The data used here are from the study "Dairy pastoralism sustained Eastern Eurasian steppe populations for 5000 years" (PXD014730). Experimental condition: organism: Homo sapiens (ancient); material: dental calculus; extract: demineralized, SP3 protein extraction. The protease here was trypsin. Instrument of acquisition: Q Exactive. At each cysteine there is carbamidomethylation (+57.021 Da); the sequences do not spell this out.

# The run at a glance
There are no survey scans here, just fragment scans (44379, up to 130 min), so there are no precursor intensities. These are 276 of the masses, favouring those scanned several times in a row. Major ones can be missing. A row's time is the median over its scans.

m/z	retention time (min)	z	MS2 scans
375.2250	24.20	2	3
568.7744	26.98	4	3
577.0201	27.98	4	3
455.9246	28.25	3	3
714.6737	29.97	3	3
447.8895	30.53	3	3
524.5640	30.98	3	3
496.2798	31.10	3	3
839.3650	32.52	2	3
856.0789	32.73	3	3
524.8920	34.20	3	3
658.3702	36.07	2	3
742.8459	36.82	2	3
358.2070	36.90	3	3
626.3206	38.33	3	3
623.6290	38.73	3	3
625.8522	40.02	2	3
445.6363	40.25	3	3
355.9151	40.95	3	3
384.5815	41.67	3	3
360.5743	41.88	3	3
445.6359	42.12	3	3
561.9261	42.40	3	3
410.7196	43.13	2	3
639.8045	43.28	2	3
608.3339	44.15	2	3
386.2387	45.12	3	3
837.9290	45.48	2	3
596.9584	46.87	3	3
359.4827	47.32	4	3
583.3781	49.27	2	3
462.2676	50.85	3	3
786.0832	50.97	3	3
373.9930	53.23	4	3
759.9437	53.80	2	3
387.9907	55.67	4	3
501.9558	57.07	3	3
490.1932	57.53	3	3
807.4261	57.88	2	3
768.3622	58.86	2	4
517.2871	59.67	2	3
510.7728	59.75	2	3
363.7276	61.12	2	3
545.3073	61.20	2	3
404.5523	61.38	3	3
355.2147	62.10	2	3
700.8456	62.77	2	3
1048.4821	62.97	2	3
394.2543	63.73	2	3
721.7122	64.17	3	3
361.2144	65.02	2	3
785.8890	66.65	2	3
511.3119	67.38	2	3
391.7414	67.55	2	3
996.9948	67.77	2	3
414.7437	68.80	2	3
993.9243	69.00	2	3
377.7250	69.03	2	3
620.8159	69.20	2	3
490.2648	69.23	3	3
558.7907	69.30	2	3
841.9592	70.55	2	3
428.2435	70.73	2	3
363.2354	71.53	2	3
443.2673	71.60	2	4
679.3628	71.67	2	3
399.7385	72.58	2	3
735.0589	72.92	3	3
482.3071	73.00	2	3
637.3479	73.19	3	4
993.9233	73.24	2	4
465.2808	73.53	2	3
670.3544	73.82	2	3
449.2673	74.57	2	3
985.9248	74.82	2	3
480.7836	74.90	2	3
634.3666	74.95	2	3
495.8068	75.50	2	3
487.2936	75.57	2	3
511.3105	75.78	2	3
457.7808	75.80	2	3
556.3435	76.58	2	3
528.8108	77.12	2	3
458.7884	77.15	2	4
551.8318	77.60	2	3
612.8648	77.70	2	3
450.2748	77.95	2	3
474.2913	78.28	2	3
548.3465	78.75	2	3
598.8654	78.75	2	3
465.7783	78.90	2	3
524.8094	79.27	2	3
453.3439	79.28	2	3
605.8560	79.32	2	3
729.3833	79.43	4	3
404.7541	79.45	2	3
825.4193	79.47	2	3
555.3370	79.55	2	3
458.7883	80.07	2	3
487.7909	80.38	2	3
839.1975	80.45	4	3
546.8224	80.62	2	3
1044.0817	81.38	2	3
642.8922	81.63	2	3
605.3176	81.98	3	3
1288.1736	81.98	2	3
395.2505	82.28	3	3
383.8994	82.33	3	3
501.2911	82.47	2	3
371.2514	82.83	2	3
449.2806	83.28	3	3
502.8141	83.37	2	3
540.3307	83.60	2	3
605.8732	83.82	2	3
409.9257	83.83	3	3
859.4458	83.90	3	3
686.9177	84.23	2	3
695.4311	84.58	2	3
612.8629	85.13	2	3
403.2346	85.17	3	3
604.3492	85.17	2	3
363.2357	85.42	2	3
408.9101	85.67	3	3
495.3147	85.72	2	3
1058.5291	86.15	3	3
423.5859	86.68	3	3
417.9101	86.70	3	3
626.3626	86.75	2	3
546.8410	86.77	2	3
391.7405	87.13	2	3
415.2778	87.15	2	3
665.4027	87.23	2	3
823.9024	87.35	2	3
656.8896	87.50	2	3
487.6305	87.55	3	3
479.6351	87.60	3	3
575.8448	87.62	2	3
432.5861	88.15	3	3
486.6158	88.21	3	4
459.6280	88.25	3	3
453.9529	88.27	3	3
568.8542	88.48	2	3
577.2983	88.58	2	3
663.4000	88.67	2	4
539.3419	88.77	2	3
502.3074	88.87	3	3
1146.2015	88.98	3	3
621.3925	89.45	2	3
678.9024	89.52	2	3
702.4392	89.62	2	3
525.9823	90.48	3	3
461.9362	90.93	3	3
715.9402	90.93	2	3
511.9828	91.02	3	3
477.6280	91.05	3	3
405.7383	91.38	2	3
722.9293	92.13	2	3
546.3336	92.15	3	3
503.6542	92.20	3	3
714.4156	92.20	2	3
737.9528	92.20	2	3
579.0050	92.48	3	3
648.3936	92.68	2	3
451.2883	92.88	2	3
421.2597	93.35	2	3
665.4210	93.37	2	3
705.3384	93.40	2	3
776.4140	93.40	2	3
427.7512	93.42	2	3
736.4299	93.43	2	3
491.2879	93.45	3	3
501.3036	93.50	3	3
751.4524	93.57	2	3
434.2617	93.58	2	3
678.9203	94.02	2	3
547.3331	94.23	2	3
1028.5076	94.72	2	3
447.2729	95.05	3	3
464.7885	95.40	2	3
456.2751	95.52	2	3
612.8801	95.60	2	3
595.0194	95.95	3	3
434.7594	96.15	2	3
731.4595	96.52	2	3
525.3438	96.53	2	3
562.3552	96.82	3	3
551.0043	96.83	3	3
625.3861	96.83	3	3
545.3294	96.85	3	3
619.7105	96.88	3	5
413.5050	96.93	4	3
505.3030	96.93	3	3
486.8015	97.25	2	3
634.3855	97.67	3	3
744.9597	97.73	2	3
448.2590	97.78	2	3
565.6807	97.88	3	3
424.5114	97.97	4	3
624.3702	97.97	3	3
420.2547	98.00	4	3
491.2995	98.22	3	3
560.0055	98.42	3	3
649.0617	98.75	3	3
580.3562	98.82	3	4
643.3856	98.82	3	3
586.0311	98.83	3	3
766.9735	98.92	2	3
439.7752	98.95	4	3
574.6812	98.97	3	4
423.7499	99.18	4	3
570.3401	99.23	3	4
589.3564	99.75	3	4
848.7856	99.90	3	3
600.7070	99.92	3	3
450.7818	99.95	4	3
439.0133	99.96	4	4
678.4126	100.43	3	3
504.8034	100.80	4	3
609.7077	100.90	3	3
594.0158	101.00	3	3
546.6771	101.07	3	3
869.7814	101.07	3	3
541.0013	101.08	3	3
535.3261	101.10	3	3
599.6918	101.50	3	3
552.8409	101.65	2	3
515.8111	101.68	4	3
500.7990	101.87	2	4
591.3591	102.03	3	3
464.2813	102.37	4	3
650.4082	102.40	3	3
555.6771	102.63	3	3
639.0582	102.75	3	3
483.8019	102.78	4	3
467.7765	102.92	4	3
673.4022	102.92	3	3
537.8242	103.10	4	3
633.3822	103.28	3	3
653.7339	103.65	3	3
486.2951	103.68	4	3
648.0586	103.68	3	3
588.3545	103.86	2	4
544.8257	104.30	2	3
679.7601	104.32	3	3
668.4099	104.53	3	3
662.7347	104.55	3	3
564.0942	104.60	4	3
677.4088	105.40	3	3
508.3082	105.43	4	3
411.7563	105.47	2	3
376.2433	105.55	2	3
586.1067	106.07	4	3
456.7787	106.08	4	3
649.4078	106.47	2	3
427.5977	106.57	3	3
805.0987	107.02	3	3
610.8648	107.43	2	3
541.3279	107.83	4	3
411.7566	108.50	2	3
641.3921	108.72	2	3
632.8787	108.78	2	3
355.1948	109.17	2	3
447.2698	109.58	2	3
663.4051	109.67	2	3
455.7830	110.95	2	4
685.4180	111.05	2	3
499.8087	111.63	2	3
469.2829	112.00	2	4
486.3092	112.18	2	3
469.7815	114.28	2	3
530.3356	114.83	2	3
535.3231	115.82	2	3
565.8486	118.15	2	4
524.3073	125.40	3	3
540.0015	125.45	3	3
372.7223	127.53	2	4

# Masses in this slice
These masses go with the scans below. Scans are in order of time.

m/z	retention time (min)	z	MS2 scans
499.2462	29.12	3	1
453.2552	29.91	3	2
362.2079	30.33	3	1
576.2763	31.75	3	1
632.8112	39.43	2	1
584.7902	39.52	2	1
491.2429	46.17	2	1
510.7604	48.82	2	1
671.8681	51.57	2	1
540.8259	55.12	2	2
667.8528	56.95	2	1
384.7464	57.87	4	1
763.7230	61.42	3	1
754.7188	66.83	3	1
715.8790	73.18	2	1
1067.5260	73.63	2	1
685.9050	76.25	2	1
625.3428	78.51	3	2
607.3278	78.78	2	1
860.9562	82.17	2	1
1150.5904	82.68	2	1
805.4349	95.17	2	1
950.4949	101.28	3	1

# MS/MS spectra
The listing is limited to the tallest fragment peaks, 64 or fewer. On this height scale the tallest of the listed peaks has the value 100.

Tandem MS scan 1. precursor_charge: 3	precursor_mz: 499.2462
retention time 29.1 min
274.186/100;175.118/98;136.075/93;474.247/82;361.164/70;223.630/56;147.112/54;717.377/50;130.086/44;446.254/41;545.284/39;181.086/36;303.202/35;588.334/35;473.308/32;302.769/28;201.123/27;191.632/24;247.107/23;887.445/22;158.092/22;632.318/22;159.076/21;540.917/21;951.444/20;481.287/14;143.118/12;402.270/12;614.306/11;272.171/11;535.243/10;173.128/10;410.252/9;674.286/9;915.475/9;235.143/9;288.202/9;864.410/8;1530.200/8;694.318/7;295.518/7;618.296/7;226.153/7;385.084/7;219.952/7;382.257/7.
Top candidate: RGM[+15.9949]IASM[+15.9949]EDAVGVK
Match probability: 99%
Explained peaks: 130.086 y_1-NH3; 147.112 y_1; 159.076 AS internal; 181.086 b_3++; 303.202 y_3; 361.164 b_3; 402.270 y_4; 410.252 b_4-CH4SO; 446.254 a_4; 473.308 y_5; 474.247 b_4; 481.287 b_5-CH4SO; 545.284 b_5; 588.334 y_6; 614.306 b_6-H2O; 632.318 b_6; 717.377 y_7; 864.410 y_8; 887.445 y_9-CH4SO; 951.444 y_9

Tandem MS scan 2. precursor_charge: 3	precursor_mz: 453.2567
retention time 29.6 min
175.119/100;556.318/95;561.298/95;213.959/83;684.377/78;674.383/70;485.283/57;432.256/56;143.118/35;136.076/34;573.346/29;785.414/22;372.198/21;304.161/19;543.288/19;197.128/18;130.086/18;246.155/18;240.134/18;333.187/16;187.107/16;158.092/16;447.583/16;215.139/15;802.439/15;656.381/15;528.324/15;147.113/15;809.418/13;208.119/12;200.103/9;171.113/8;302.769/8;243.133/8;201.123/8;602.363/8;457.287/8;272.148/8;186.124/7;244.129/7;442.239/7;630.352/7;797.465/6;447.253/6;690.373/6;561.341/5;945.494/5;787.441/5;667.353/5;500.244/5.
Top candidate: NRTLAQLEKER
Match probability: 99%
Explained peaks: 158.092 y_1-NH3; 175.119 y_1; 197.128 TL-H2O internal; 200.103 AQ internal; 208.119 y_3-NH3++; 215.139 TL internal; 243.133 LE internal; 272.148 y_4-H2O++; 304.161 y_2; 372.198 b_3; 432.256 y_3; 447.253 prec-H2O+++; 447.583 prec-NH3+++; 457.287 a_4; 485.283 b_4; 528.324 a_5; 543.288 y_4-H2O; 556.318 b_5; 561.298 y_4; 656.381 a_6; 667.353 b_6-NH3; 674.383 y_5; 684.377 b_6; 785.414 y_6-NH3; 797.465 b_7; 802.439 y_6

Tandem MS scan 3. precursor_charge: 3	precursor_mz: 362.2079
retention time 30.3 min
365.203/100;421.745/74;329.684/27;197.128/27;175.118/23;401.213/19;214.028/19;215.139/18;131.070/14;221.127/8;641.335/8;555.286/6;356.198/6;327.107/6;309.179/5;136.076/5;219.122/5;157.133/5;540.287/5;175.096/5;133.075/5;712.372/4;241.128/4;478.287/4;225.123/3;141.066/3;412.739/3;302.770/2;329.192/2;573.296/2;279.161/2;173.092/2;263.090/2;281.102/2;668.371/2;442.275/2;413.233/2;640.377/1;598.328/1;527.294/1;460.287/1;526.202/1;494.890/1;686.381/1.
Top candidate: ELLATRPER
Match probability: 99%
Explained peaks: 173.092 AT internal; 175.118 y_1; 215.139 a_2; 225.123 b_2-H2O; 279.161 y_4++; 329.192 ATR internal; 329.684 y_5++; 365.203 y_6++; 401.213 y_3; 412.739 y_7-H2O++; 413.233 y_7-NH3++; 421.745 y_7++; 442.275 LATR internal; 478.287 y_8++; 540.287 y_4-NH3; 641.335 y_5-NH3; 712.372 y_6-NH3

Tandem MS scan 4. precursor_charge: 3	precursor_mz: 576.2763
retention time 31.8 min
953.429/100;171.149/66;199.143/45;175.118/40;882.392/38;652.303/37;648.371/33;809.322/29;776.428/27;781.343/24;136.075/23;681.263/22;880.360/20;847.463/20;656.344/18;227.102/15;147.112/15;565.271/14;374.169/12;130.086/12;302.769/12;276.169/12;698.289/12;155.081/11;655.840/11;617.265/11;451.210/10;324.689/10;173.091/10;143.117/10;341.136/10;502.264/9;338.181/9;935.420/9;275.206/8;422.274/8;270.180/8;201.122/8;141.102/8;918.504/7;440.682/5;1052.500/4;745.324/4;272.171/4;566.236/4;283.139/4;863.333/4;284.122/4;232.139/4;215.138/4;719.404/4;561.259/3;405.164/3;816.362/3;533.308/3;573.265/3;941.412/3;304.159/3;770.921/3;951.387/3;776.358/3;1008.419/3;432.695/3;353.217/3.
Top candidate: RFM[+15.9949]DDQAAGAPEFKK
Match probability: 90%
Explained peaks: 130.086 y_1-NH3; 147.112 y_1; 275.206 y_2; 324.689 y_5++; 341.136 b_5++; 374.169 PEF internal; 405.164 b_6++; 422.274 y_3; 440.682 b_7++; 451.210 b_3; 502.264 PEFK internal; 533.308 y_4-H2O; 566.236 b_4; 617.265 b_5-CH4SO; 648.371 y_5; 681.263 b_5; 719.404 y_6; 745.324 b_6-CH4SO; 776.428 y_7; 809.322 b_6; 816.362 b_7-CH4SO; 847.463 y_8; 863.333 b_7-NH3; 880.360 b_7; 918.504 y_9; 951.387 b_8; 1008.419 b_9

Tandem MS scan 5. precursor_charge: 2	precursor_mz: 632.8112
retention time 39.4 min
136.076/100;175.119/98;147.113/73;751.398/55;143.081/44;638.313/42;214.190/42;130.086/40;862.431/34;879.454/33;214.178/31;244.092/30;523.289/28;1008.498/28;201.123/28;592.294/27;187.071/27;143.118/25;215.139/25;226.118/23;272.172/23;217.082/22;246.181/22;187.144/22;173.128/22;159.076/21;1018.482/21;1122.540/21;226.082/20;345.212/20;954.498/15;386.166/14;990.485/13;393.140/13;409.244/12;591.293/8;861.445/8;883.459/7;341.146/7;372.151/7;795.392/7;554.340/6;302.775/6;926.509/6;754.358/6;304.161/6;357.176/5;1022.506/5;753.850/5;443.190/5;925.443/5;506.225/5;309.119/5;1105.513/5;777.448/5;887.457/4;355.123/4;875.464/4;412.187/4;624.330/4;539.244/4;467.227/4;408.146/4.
Top candidate: AANEQLDNYVK
Match probability: 99%
Explained peaks: 130.086 y_1-NH3; 136.076 Imm-Y; 143.081 b_2; 147.113 y_1; 226.082 NE-H2O internal; 244.092 NE internal; 246.181 y_2; 357.176 QLD internal; 372.151 NEQ internal; 386.166 b_4; 393.140 DNY internal; 409.244 y_3; 443.190 ANEQ internal; 506.225 LDNY internal; 523.289 y_4; 638.313 y_5; 751.398 y_6; 861.445 y_7-H2O; 862.431 y_7-NH3; 879.454 y_7; 990.485 y_8-H2O; 1008.498 y_8; 1105.513 y_9-NH3; 1122.540 y_9

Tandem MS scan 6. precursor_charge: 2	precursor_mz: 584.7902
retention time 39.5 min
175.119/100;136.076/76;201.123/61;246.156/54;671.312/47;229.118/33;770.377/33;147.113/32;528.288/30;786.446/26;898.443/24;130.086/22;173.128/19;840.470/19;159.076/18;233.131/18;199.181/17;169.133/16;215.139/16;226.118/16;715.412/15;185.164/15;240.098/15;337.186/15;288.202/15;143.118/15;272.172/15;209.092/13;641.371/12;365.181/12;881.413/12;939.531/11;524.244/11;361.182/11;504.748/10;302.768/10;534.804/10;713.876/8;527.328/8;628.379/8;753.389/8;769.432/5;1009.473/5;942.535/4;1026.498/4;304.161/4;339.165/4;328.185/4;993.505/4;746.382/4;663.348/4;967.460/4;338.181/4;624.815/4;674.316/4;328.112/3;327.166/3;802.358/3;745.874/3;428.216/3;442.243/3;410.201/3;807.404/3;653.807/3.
Top candidate: AAQQVFYDAR
Match probability: 99%
Explained peaks: 136.076 Imm-Y; 175.119 y_1; 246.156 y_2; 361.182 y_3; 504.748 y_8-H2O++; 524.244 y_4; 671.312 y_5; 770.377 y_6; 881.413 y_7-NH3; 898.443 y_7; 1009.473 y_8-NH3; 1026.498 y_8

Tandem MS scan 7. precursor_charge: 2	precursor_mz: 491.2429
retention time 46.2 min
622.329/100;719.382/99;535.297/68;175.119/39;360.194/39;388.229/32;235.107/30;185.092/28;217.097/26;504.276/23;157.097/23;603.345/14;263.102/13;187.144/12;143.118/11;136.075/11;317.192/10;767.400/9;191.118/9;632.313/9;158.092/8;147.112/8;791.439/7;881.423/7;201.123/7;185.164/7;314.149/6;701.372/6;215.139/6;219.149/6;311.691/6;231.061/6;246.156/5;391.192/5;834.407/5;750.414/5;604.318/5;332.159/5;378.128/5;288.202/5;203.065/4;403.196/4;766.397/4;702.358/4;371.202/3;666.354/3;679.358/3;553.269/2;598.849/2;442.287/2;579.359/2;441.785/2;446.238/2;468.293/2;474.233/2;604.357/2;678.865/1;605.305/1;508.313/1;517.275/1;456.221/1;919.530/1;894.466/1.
Top candidate: FDPSFAAAR
Match probability: 99%
Explained peaks: 157.097 PS-CO internal; 158.092 y_1-NH3; 175.119 y_1; 185.092 PS internal; 235.107 a_2; 246.156 y_2; 263.102 b_2; 317.192 y_3; 332.159 a_3; 360.194 y_7++; 371.202 y_4-NH3; 388.229 y_4; 403.196 PSFA internal; 474.233 PSFAA internal; 535.297 y_5; 604.318 y_6-H2O; 605.305 y_6-NH3; 622.329 y_6; 701.372 y_7-H2O; 702.358 y_7-NH3; 719.382 y_7; 834.407 y_8

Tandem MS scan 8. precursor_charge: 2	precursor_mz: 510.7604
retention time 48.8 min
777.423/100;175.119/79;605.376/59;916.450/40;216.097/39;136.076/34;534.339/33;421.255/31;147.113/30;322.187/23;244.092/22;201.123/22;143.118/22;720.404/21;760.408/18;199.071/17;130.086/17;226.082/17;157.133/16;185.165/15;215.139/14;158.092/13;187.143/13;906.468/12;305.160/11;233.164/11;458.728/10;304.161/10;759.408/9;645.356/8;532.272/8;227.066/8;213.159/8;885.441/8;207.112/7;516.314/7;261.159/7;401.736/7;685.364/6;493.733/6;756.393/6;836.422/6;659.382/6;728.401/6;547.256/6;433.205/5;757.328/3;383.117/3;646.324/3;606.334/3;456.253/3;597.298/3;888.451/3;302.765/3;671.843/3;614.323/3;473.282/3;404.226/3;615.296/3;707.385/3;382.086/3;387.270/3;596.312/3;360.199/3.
Top candidate: NEGDALVFR
Match probability: 99%
Explained peaks: 158.092 y_1-NH3; 175.119 y_1; 185.165 LV-CO internal; 213.159 LV internal; 216.097 a_2; 226.082 b_2-H2O; 227.066 b_2-NH3; 244.092 b_2; 305.160 y_2-NH3; 322.187 y_2; 404.226 y_3-NH3; 421.255 y_3; 534.339 y_4; 605.376 y_5; 720.404 y_6; 759.408 y_7-H2O; 777.423 y_7; 888.451 y_8-H2O; 906.468 y_8

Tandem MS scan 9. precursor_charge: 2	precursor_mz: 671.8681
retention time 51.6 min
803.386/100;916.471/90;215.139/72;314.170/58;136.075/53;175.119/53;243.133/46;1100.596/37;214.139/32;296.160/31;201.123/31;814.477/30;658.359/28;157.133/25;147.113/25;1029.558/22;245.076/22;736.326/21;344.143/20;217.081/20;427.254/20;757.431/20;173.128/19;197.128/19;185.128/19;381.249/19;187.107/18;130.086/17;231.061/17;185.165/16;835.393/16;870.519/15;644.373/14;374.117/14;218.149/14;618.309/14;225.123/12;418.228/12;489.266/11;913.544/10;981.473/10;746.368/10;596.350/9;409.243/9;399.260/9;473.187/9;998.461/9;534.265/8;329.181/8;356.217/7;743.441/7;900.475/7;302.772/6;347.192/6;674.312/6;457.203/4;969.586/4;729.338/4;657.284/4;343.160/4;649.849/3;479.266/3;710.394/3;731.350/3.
Top candidate: EIAIIGQEAAEAK
Match probability: 99%
Explained peaks: 130.086 y_1-NH3; 147.113 y_1; 157.133 IA-CO internal; 185.128 IA internal; 201.123 y_2-NH3; 215.139 a_2; 218.149 y_2; 225.123 b_2-H2O; 243.133 b_2; 296.160 b_3-H2O; 314.170 b_3; 329.181 y_3-H2O; 343.160 AAEA internal; 347.192 y_3; 399.260 a_4; 409.243 b_4-H2O; 418.228 y_4; 427.254 b_4; 489.266 y_5; 618.309 y_6; 729.338 y_7-NH3; 746.368 y_7; 803.386 y_8; 916.471 y_9; 1029.558 y_10; 1100.596 y_11

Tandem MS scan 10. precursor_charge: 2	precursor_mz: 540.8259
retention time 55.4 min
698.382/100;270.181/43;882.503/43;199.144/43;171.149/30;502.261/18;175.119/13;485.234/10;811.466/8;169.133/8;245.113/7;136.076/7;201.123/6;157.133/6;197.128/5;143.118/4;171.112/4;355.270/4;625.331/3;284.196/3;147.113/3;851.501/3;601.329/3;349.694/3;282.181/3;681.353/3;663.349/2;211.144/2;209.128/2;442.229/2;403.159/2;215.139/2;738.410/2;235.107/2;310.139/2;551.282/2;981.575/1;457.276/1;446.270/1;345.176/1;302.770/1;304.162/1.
Top candidate: VVALPVPTER
Match probability: 99%
Explained peaks: 143.118 VA-CO internal; 169.133 PV-CO internal; 171.112 VA internal; 171.149 a_2; 175.119 y_1; 197.128 PV internal; 199.144 b_2; 211.144 LP internal; 270.181 b_3; 282.181 ALP internal; 284.196 VAL internal; 304.162 y_2; 349.694 y_6++; 485.234 y_4-NH3; 502.261 y_4; 601.329 y_5; 681.353 y_6-NH3; 698.382 y_6; 811.466 y_7; 882.503 y_8; 981.575 y_9

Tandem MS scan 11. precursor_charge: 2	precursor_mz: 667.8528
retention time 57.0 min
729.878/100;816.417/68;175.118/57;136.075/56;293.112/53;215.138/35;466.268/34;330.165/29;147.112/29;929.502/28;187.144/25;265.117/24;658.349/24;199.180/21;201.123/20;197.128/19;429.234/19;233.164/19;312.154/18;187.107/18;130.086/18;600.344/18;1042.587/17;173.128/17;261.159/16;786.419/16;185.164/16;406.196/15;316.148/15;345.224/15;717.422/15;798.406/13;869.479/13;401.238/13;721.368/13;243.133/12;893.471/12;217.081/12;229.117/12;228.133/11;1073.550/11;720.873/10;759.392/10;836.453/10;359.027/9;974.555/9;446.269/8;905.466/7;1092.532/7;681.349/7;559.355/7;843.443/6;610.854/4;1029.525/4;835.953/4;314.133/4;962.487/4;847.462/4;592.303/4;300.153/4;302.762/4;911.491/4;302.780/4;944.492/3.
Top candidate: YELLGTPTDVAR
Match probability: 95%
Explained peaks: 136.075 Imm-Y; 175.118 y_1; 265.117 a_2; 293.112 b_2; 300.153 TPT internal; 314.133 PTD internal; 316.148 TDV internal; 345.224 y_3; 406.196 b_3; 658.349 y_6; 759.392 y_7; 798.406 y_8-H2O; 816.417 y_8; 911.491 y_9-H2O; 929.502 y_9; 1042.587 y_10

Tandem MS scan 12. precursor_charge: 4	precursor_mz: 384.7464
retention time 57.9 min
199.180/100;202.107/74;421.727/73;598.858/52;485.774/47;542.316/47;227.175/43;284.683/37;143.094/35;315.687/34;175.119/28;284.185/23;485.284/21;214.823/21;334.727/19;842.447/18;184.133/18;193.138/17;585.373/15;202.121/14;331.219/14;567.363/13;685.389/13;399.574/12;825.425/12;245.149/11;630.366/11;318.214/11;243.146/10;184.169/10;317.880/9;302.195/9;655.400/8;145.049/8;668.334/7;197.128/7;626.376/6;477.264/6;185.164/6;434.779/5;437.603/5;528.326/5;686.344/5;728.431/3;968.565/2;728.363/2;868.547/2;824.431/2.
Top candidate: ILILIKPDAVERR
Match probability: 99%
Explained peaks: 175.119 y_1; 199.180 a_2; 227.175 b_2; 315.687 y_5++; 331.219 y_2; 399.574 y_10+++; 421.727 y_7++; 477.264 y_8-NH3++; 485.774 y_8++; 542.316 y_9++; 598.858 y_10++; 630.366 y_5; 655.400 y_11++; 668.334 PDAVER internal; 728.363 y_6-NH3; 824.431 y_7-H2O; 825.425 y_7-NH3; 842.447 y_7

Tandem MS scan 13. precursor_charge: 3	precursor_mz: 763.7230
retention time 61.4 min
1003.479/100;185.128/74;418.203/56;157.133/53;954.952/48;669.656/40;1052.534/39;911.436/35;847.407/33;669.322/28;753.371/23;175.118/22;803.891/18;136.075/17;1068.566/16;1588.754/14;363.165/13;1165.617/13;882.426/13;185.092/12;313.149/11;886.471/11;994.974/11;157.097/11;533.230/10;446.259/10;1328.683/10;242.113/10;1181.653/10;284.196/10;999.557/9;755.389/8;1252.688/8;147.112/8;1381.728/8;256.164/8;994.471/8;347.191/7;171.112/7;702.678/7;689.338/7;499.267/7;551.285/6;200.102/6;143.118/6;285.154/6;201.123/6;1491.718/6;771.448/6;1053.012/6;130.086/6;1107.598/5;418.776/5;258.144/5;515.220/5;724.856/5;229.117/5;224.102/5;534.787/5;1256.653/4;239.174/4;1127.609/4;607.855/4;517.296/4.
Top candidate: AIVPSGASTGAFEAVELRDGGER
Match probability: 98%
Explained peaks: 143.118 AV-CO internal; 157.097 PS-CO internal; 157.133 a_2; 171.112 AV internal; 175.118 y_1; 185.092 PS internal; 185.128 b_2; 201.123 VE-CO internal; 224.102 PSG-H2O internal; 229.117 VE internal; 242.113 PSG internal; 284.196 b_3; 313.149 PSGA internal; 418.203 y_4; 515.220 y_5-H2O; 533.230 y_5; 551.285 y_10++; 669.322 y_20+++; 669.656 y_20+++ iso1; 724.856 y_13++; 753.371 y_14++; 803.891 y_15++; 847.407 y_16++; 911.436 y_18++; 954.952 y_19++; 994.471 y_20-H2O++; 994.974 y_20-NH3++; 1003.479 y_20++; 1053.012 y_21++; 1588.754 y_15-H2O

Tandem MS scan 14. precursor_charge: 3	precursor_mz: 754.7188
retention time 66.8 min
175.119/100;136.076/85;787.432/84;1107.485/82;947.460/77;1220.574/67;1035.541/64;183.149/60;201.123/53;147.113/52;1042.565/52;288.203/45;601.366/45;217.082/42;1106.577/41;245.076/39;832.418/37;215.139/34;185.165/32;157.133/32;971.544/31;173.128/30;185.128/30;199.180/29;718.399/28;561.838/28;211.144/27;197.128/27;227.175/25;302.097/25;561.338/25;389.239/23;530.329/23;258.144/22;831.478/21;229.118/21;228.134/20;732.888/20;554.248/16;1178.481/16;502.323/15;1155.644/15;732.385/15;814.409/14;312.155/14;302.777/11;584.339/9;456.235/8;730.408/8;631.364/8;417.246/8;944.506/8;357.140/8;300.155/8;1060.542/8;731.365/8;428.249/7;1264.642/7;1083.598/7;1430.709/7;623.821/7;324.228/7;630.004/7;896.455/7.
Top candidate: KVLDAGM[+15.9949]TPILCCGEALEIR
Match probability: 99%
Explained peaks: 157.133 AL-CO internal; 175.119 y_1; 185.128 AL internal; 199.180 IL-CO internal; 201.123 LD-CO internal; 211.144 b_2-NH3; 227.175 IL internal; 229.118 LD internal; 288.203 y_2; 300.155 LDA internal; 324.228 b_3-NH3; 417.246 y_3; 456.235 b_9-H2O++; 530.329 y_4; 554.248 y_9++; 584.339 b_6; 601.366 y_5; 730.408 y_6; 787.432 y_7; 814.409 b_8-H2O; 832.418 b_8; 947.460 y_8; 1042.565 b_10; 1107.485 y_9; 1155.644 b_11; 1220.574 y_10; 1430.709 y_12

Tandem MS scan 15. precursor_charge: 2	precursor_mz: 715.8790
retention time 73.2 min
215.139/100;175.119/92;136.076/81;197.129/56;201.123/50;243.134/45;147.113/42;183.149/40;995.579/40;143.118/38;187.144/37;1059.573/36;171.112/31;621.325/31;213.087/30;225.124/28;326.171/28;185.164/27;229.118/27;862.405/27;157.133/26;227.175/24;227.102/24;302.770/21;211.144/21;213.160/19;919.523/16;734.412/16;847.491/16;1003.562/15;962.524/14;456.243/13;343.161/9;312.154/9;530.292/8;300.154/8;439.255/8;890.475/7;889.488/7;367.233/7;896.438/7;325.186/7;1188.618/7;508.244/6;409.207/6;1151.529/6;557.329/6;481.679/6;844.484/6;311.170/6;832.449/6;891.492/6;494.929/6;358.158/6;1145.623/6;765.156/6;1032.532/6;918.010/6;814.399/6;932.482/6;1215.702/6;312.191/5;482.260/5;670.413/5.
Top candidate: ELEPDLIIM[+15.9949]DVK
Match probability: 99%
Explained peaks: 147.113 y_1; 215.139 a_2; 225.124 b_2-H2O; 243.134 b_2; 326.171 PDL internal; 439.255 PDLI internal; 508.244 y_4; 530.292 y_9++; 557.329 y_5-CH4SO; 621.325 y_5; 670.413 y_6-CH4SO; 734.412 y_6; 847.491 y_7; 962.524 y_8; 995.579 y_9-CH4SO; 1059.573 y_9; 1188.618 y_10

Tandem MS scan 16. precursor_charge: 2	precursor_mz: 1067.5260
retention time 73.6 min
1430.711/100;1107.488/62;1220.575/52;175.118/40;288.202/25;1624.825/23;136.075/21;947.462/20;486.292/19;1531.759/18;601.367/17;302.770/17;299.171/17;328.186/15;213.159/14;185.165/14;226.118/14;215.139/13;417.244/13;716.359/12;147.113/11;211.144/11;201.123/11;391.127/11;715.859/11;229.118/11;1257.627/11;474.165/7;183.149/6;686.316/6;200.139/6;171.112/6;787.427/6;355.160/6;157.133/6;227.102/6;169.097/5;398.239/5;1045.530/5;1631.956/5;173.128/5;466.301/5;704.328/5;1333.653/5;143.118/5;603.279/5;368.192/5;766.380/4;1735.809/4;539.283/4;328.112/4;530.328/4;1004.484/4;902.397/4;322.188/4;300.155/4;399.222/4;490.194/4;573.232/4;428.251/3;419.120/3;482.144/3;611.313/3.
Against scan 14, this peptide measures about 128.10 Da lighter. Shared peaks include that scan's y_3, y_4, y_5, y_7, y_8, y_9, y_10 and y_12. Moved by the same mass: that scan's b_8 to 704.328 (b_7 here).
Top candidate: VLDAGM[+15.9949]TPILCCGEALEIR
Match probability: 99%
Explained peaks: 175.118 y_1; 183.149 PI-CO internal; 185.165 a_2; 201.123 LD-CO internal; 211.144 PI internal; 213.159 b_2; 229.118 LD internal; 288.202 y_2; 300.155 LDA internal; 328.186 b_3; 391.127 DAGM[+15.9949] internal; 399.222 b_4; 417.244 y_3; 530.328 y_4; 539.283 b_6-CH4SO; 601.367 y_5; 603.279 b_6; 686.316 b_7-H2O; 704.328 b_7; 715.859 y_12++; 716.359 y_12++ iso1; 766.380 y_13++; 787.427 y_7; 947.462 y_8; 1107.488 y_9; 1220.575 y_10; 1333.653 y_11; 1430.711 y_12; 1531.759 y_13; 1735.809 y_15

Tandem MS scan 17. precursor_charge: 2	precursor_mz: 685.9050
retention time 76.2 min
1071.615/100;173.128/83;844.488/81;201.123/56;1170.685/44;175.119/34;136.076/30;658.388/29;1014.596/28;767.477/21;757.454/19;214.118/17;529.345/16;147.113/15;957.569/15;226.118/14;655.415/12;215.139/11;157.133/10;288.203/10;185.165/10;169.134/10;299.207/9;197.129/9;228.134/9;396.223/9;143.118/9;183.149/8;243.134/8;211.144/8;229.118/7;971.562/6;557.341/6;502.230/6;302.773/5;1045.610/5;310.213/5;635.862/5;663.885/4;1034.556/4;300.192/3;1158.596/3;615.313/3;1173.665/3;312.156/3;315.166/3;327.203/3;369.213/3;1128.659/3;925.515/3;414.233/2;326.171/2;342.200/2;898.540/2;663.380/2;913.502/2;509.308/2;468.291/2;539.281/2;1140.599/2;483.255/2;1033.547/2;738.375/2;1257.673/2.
Top candidate: SIVGGLSVEQIIR
Match probability: 99%
Explained peaks: 173.128 a_2; 175.119 y_1; 201.123 b_2; 214.118 VGG internal; 228.134 GGL internal; 229.118 VE internal; 288.203 y_2; 300.192 b_3; 315.166 GGLS internal; 327.203 IVGG internal; 396.223 b_5-H2O; 414.233 b_5; 509.308 b_6-H2O; 529.345 y_4; 658.388 y_5; 757.454 y_6; 844.488 y_7; 957.569 y_8; 1014.596 y_9; 1071.615 y_10; 1170.685 y_11

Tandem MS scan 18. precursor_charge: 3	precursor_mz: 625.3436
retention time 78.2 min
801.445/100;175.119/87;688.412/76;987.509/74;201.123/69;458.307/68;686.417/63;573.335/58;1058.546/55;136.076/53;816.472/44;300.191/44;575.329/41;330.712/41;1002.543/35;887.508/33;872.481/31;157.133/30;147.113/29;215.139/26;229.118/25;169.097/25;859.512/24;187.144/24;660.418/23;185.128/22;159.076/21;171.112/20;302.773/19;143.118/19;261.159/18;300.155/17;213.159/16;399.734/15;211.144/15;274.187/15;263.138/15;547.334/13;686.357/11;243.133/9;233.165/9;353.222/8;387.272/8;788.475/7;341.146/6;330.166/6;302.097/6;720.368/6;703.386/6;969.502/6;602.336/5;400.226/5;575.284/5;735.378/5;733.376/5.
Top candidate: TLRGFLQADADLDALVR
Match probability: 99%
Explained peaks: 157.133 AL-CO internal; 175.119 y_1; 185.128 AL internal; 187.144 a_2; 201.123 DL-CO internal; 213.159 LV internal; 215.139 b_2; 229.118 DL internal; 233.165 FL-CO internal; 261.159 FL internal; 274.187 y_2; 300.155 ADL internal; 302.097 DAD internal; 387.272 y_3; 399.734 b_7-H2O++; 400.226 b_7-NH3++; 458.307 y_4; 547.334 a_5; 573.335 y_5; 575.329 b_5; 660.418 a_6; 686.417 y_6; 688.412 b_6; 735.378 b_14-H2O++; 788.475 a_7; 801.445 y_7; 816.472 b_7; 859.512 a_8; 872.481 y_8; 887.508 b_8; 969.502 y_9-H2O; 987.509 y_9; 1002.543 b_9; 1058.546 y_10

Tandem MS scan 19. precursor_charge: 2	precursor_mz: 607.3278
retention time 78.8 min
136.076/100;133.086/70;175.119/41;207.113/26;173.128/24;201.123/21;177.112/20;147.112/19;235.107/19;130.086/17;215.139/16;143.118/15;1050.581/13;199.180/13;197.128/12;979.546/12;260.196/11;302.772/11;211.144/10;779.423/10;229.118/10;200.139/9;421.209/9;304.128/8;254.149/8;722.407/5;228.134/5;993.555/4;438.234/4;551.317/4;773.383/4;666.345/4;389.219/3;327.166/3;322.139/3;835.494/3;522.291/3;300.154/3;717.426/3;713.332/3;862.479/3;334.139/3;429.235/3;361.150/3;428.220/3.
Top candidate: YASLIDIW[+3.9949]TK
Match probability: 90%
Explained peaks: 130.086 y_1-NH3; 136.076 Imm-Y; 147.112 y_1; 173.128 SL-CO internal; 201.123 SL internal; 207.113 a_2; 229.118 ID internal; 235.107 b_2; 304.128 b_3-H2O; 322.139 b_3; 421.209 y_3-NH3; 429.235 SLID internal; 438.234 y_3; 551.317 y_4; 666.345 y_5; 779.423 y_6; 979.546 y_8; 1050.581 y_9

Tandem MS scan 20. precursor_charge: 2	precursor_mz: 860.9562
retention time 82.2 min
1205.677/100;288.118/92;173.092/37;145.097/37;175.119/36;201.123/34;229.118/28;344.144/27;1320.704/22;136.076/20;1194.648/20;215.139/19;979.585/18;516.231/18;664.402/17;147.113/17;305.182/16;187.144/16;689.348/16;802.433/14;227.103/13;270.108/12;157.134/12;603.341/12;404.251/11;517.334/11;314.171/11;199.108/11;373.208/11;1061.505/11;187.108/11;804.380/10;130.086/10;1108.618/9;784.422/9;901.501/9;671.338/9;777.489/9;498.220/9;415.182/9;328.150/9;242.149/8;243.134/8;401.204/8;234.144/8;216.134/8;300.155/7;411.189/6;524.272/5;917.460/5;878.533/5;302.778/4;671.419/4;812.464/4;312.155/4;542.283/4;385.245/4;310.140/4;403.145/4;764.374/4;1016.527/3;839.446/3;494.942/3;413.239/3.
Top candidate: TADLDPETTLFIVASK
Match probability: 99%
Explained peaks: 130.086 y_1-NH3; 145.097 a_2; 147.113 y_1; 173.092 b_2; 187.144 TL-CO internal; 199.108 PE-CO internal; 201.123 DL-CO internal; 215.139 TL internal; 216.134 y_2-H2O; 227.103 PE internal; 229.118 DL internal; 234.144 y_2; 270.108 b_3-H2O; 288.118 b_3; 300.155 ADL internal; 305.182 y_3; 310.140 PET-H2O internal; 328.150 PET internal; 344.144 DLD internal; 373.208 a_4; 401.204 b_4; 404.251 y_4; 415.182 ADLD internal; 498.220 b_5-H2O; 516.231 b_5; 517.334 y_5; 542.283 PETTL internal; 603.341 y_11++; 664.402 y_6; 689.348 PETTLF internal; 777.489 y_7; 878.533 y_8; 979.585 y_9; 1108.618 y_10; 1205.677 y_11; 1320.704 y_12

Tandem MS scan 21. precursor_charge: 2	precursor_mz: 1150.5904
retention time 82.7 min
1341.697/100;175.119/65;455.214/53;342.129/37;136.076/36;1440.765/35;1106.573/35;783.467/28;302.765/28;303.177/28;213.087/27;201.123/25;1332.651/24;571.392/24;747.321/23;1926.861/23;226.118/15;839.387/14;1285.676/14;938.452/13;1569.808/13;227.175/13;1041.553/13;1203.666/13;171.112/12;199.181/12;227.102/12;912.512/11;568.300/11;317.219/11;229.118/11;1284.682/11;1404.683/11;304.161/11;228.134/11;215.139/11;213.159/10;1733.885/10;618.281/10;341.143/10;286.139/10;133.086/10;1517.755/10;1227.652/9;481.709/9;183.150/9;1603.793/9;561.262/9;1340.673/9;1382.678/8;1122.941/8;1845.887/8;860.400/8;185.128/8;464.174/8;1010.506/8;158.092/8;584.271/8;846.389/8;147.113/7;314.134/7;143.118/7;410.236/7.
Top candidate: LPDELYEVGGSVEEPDALLVR
Match probability: 99%
Explained peaks: 136.076 Imm-Y; 158.092 y_1-NH3; 175.119 y_1; 183.150 a_2; 185.128 AL internal; 199.181 LL-CO internal; 201.123 EV-CO internal; 213.087 PD internal; 213.159 LV internal; 227.102 EP internal; 227.175 LL internal; 229.118 EV internal; 286.139 EVG internal; 342.129 PDE internal; 455.214 b_4; 568.300 b_5; 571.392 y_5; 747.321 PDELYE internal; 783.467 y_7; 860.400 b_7; 912.512 y_8; 1041.553 y_9; 1227.652 y_11; 1284.682 y_12; 1285.676 y_12 iso1; 1341.697 y_13; 1440.765 y_14; 1569.808 y_15

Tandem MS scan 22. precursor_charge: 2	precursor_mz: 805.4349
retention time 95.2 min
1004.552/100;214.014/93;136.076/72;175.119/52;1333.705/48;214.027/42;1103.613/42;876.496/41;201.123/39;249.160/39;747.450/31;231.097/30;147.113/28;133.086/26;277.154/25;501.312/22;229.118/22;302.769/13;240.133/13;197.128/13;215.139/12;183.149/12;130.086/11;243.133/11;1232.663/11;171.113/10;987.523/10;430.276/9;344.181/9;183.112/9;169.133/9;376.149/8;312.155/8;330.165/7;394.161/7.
Top candidate: IYTEVQEFVAAIAR
Match probability: 99%
Explained peaks: 136.076 Imm-Y; 171.113 VA internal; 175.119 y_1; 201.123 EV-CO internal; 229.118 EV internal; 231.097 TE internal; 249.160 a_2; 277.154 b_2; 312.155 TEV-H2O internal; 330.165 TEV internal; 376.149 YTE-H2O internal; 394.161 YTE internal; 430.276 y_4; 501.312 y_5; 747.450 y_7; 876.496 y_8; 987.523 y_9-NH3; 1004.552 y_9; 1103.613 y_10; 1232.663 y_11; 1333.705 y_12

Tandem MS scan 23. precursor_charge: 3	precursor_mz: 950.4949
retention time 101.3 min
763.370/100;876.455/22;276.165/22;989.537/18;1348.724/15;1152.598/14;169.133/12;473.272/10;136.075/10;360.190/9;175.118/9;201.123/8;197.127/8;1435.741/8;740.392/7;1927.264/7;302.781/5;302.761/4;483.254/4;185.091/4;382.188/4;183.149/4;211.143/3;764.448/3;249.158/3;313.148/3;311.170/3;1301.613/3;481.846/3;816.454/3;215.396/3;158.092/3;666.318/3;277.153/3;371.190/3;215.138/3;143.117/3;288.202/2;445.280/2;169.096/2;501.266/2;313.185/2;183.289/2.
Top candidate: AASTGIASVIADDEISPVYIIPGAFDTR
Match probability: 90%
Explained peaks: 136.075 Imm-Y; 158.092 y_1-NH3; 169.133 PV-CO internal; 175.118 y_1; 183.149 IP-CO internal; 185.091 SP internal; 197.127 PV internal; 201.123 IS internal; 211.143 IP internal; 249.158 YI-CO internal; 276.165 y_2; 277.153 YI internal; 313.148 b_4-H2O; 360.190 PVY internal; 382.188 y_7++; 473.272 a_6; 483.254 b_6-H2O; 501.266 b_6; 666.318 y_6; 740.392 b_9-H2O; 763.370 y_7; 876.455 y_8; 989.537 y_9; 1152.598 y_10; 1301.613 b_14; 1348.724 y_12; 1435.741 y_13

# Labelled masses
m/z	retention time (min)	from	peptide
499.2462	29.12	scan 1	RGM[+15.9949]IASM[+15.9949]EDAVGVK
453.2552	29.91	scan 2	NRTLAQLEKER
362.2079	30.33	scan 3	ELLATRPER
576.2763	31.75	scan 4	RFM[+15.9949]DDQAAGAPEFKK
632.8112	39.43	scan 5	AANEQLDNYVK
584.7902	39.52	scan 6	AAQQVFYDAR
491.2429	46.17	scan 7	FDPSFAAAR
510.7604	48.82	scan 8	NEGDALVFR
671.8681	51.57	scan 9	EIAIIGQEAAEAK
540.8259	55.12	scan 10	VVALPVPTER
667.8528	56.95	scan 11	YELLGTPTDVAR
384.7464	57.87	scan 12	ILILIKPDAVERR
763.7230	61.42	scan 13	AIVPSGASTGAFEAVELRDGGER
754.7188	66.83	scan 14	KVLDAGM[+15.9949]TPILCCGEALEIR
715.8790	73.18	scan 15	ELEPDLIIM[+15.9949]DVK
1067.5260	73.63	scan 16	VLDAGM[+15.9949]TPILCCGEALEIR
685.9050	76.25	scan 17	SIVGGLSVEQIIR
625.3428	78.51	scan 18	TLRGFLQADADLDALVR
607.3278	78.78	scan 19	YASLIDIW[+3.9949]TK
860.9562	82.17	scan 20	TADLDPETTLFIVASK
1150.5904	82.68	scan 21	LPDELYEVGGSVEEPDALLVR
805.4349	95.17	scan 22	IYTEVQEFVAAIAR
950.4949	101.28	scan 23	AASTGIASVIADDEISPVYIIPGAFDTR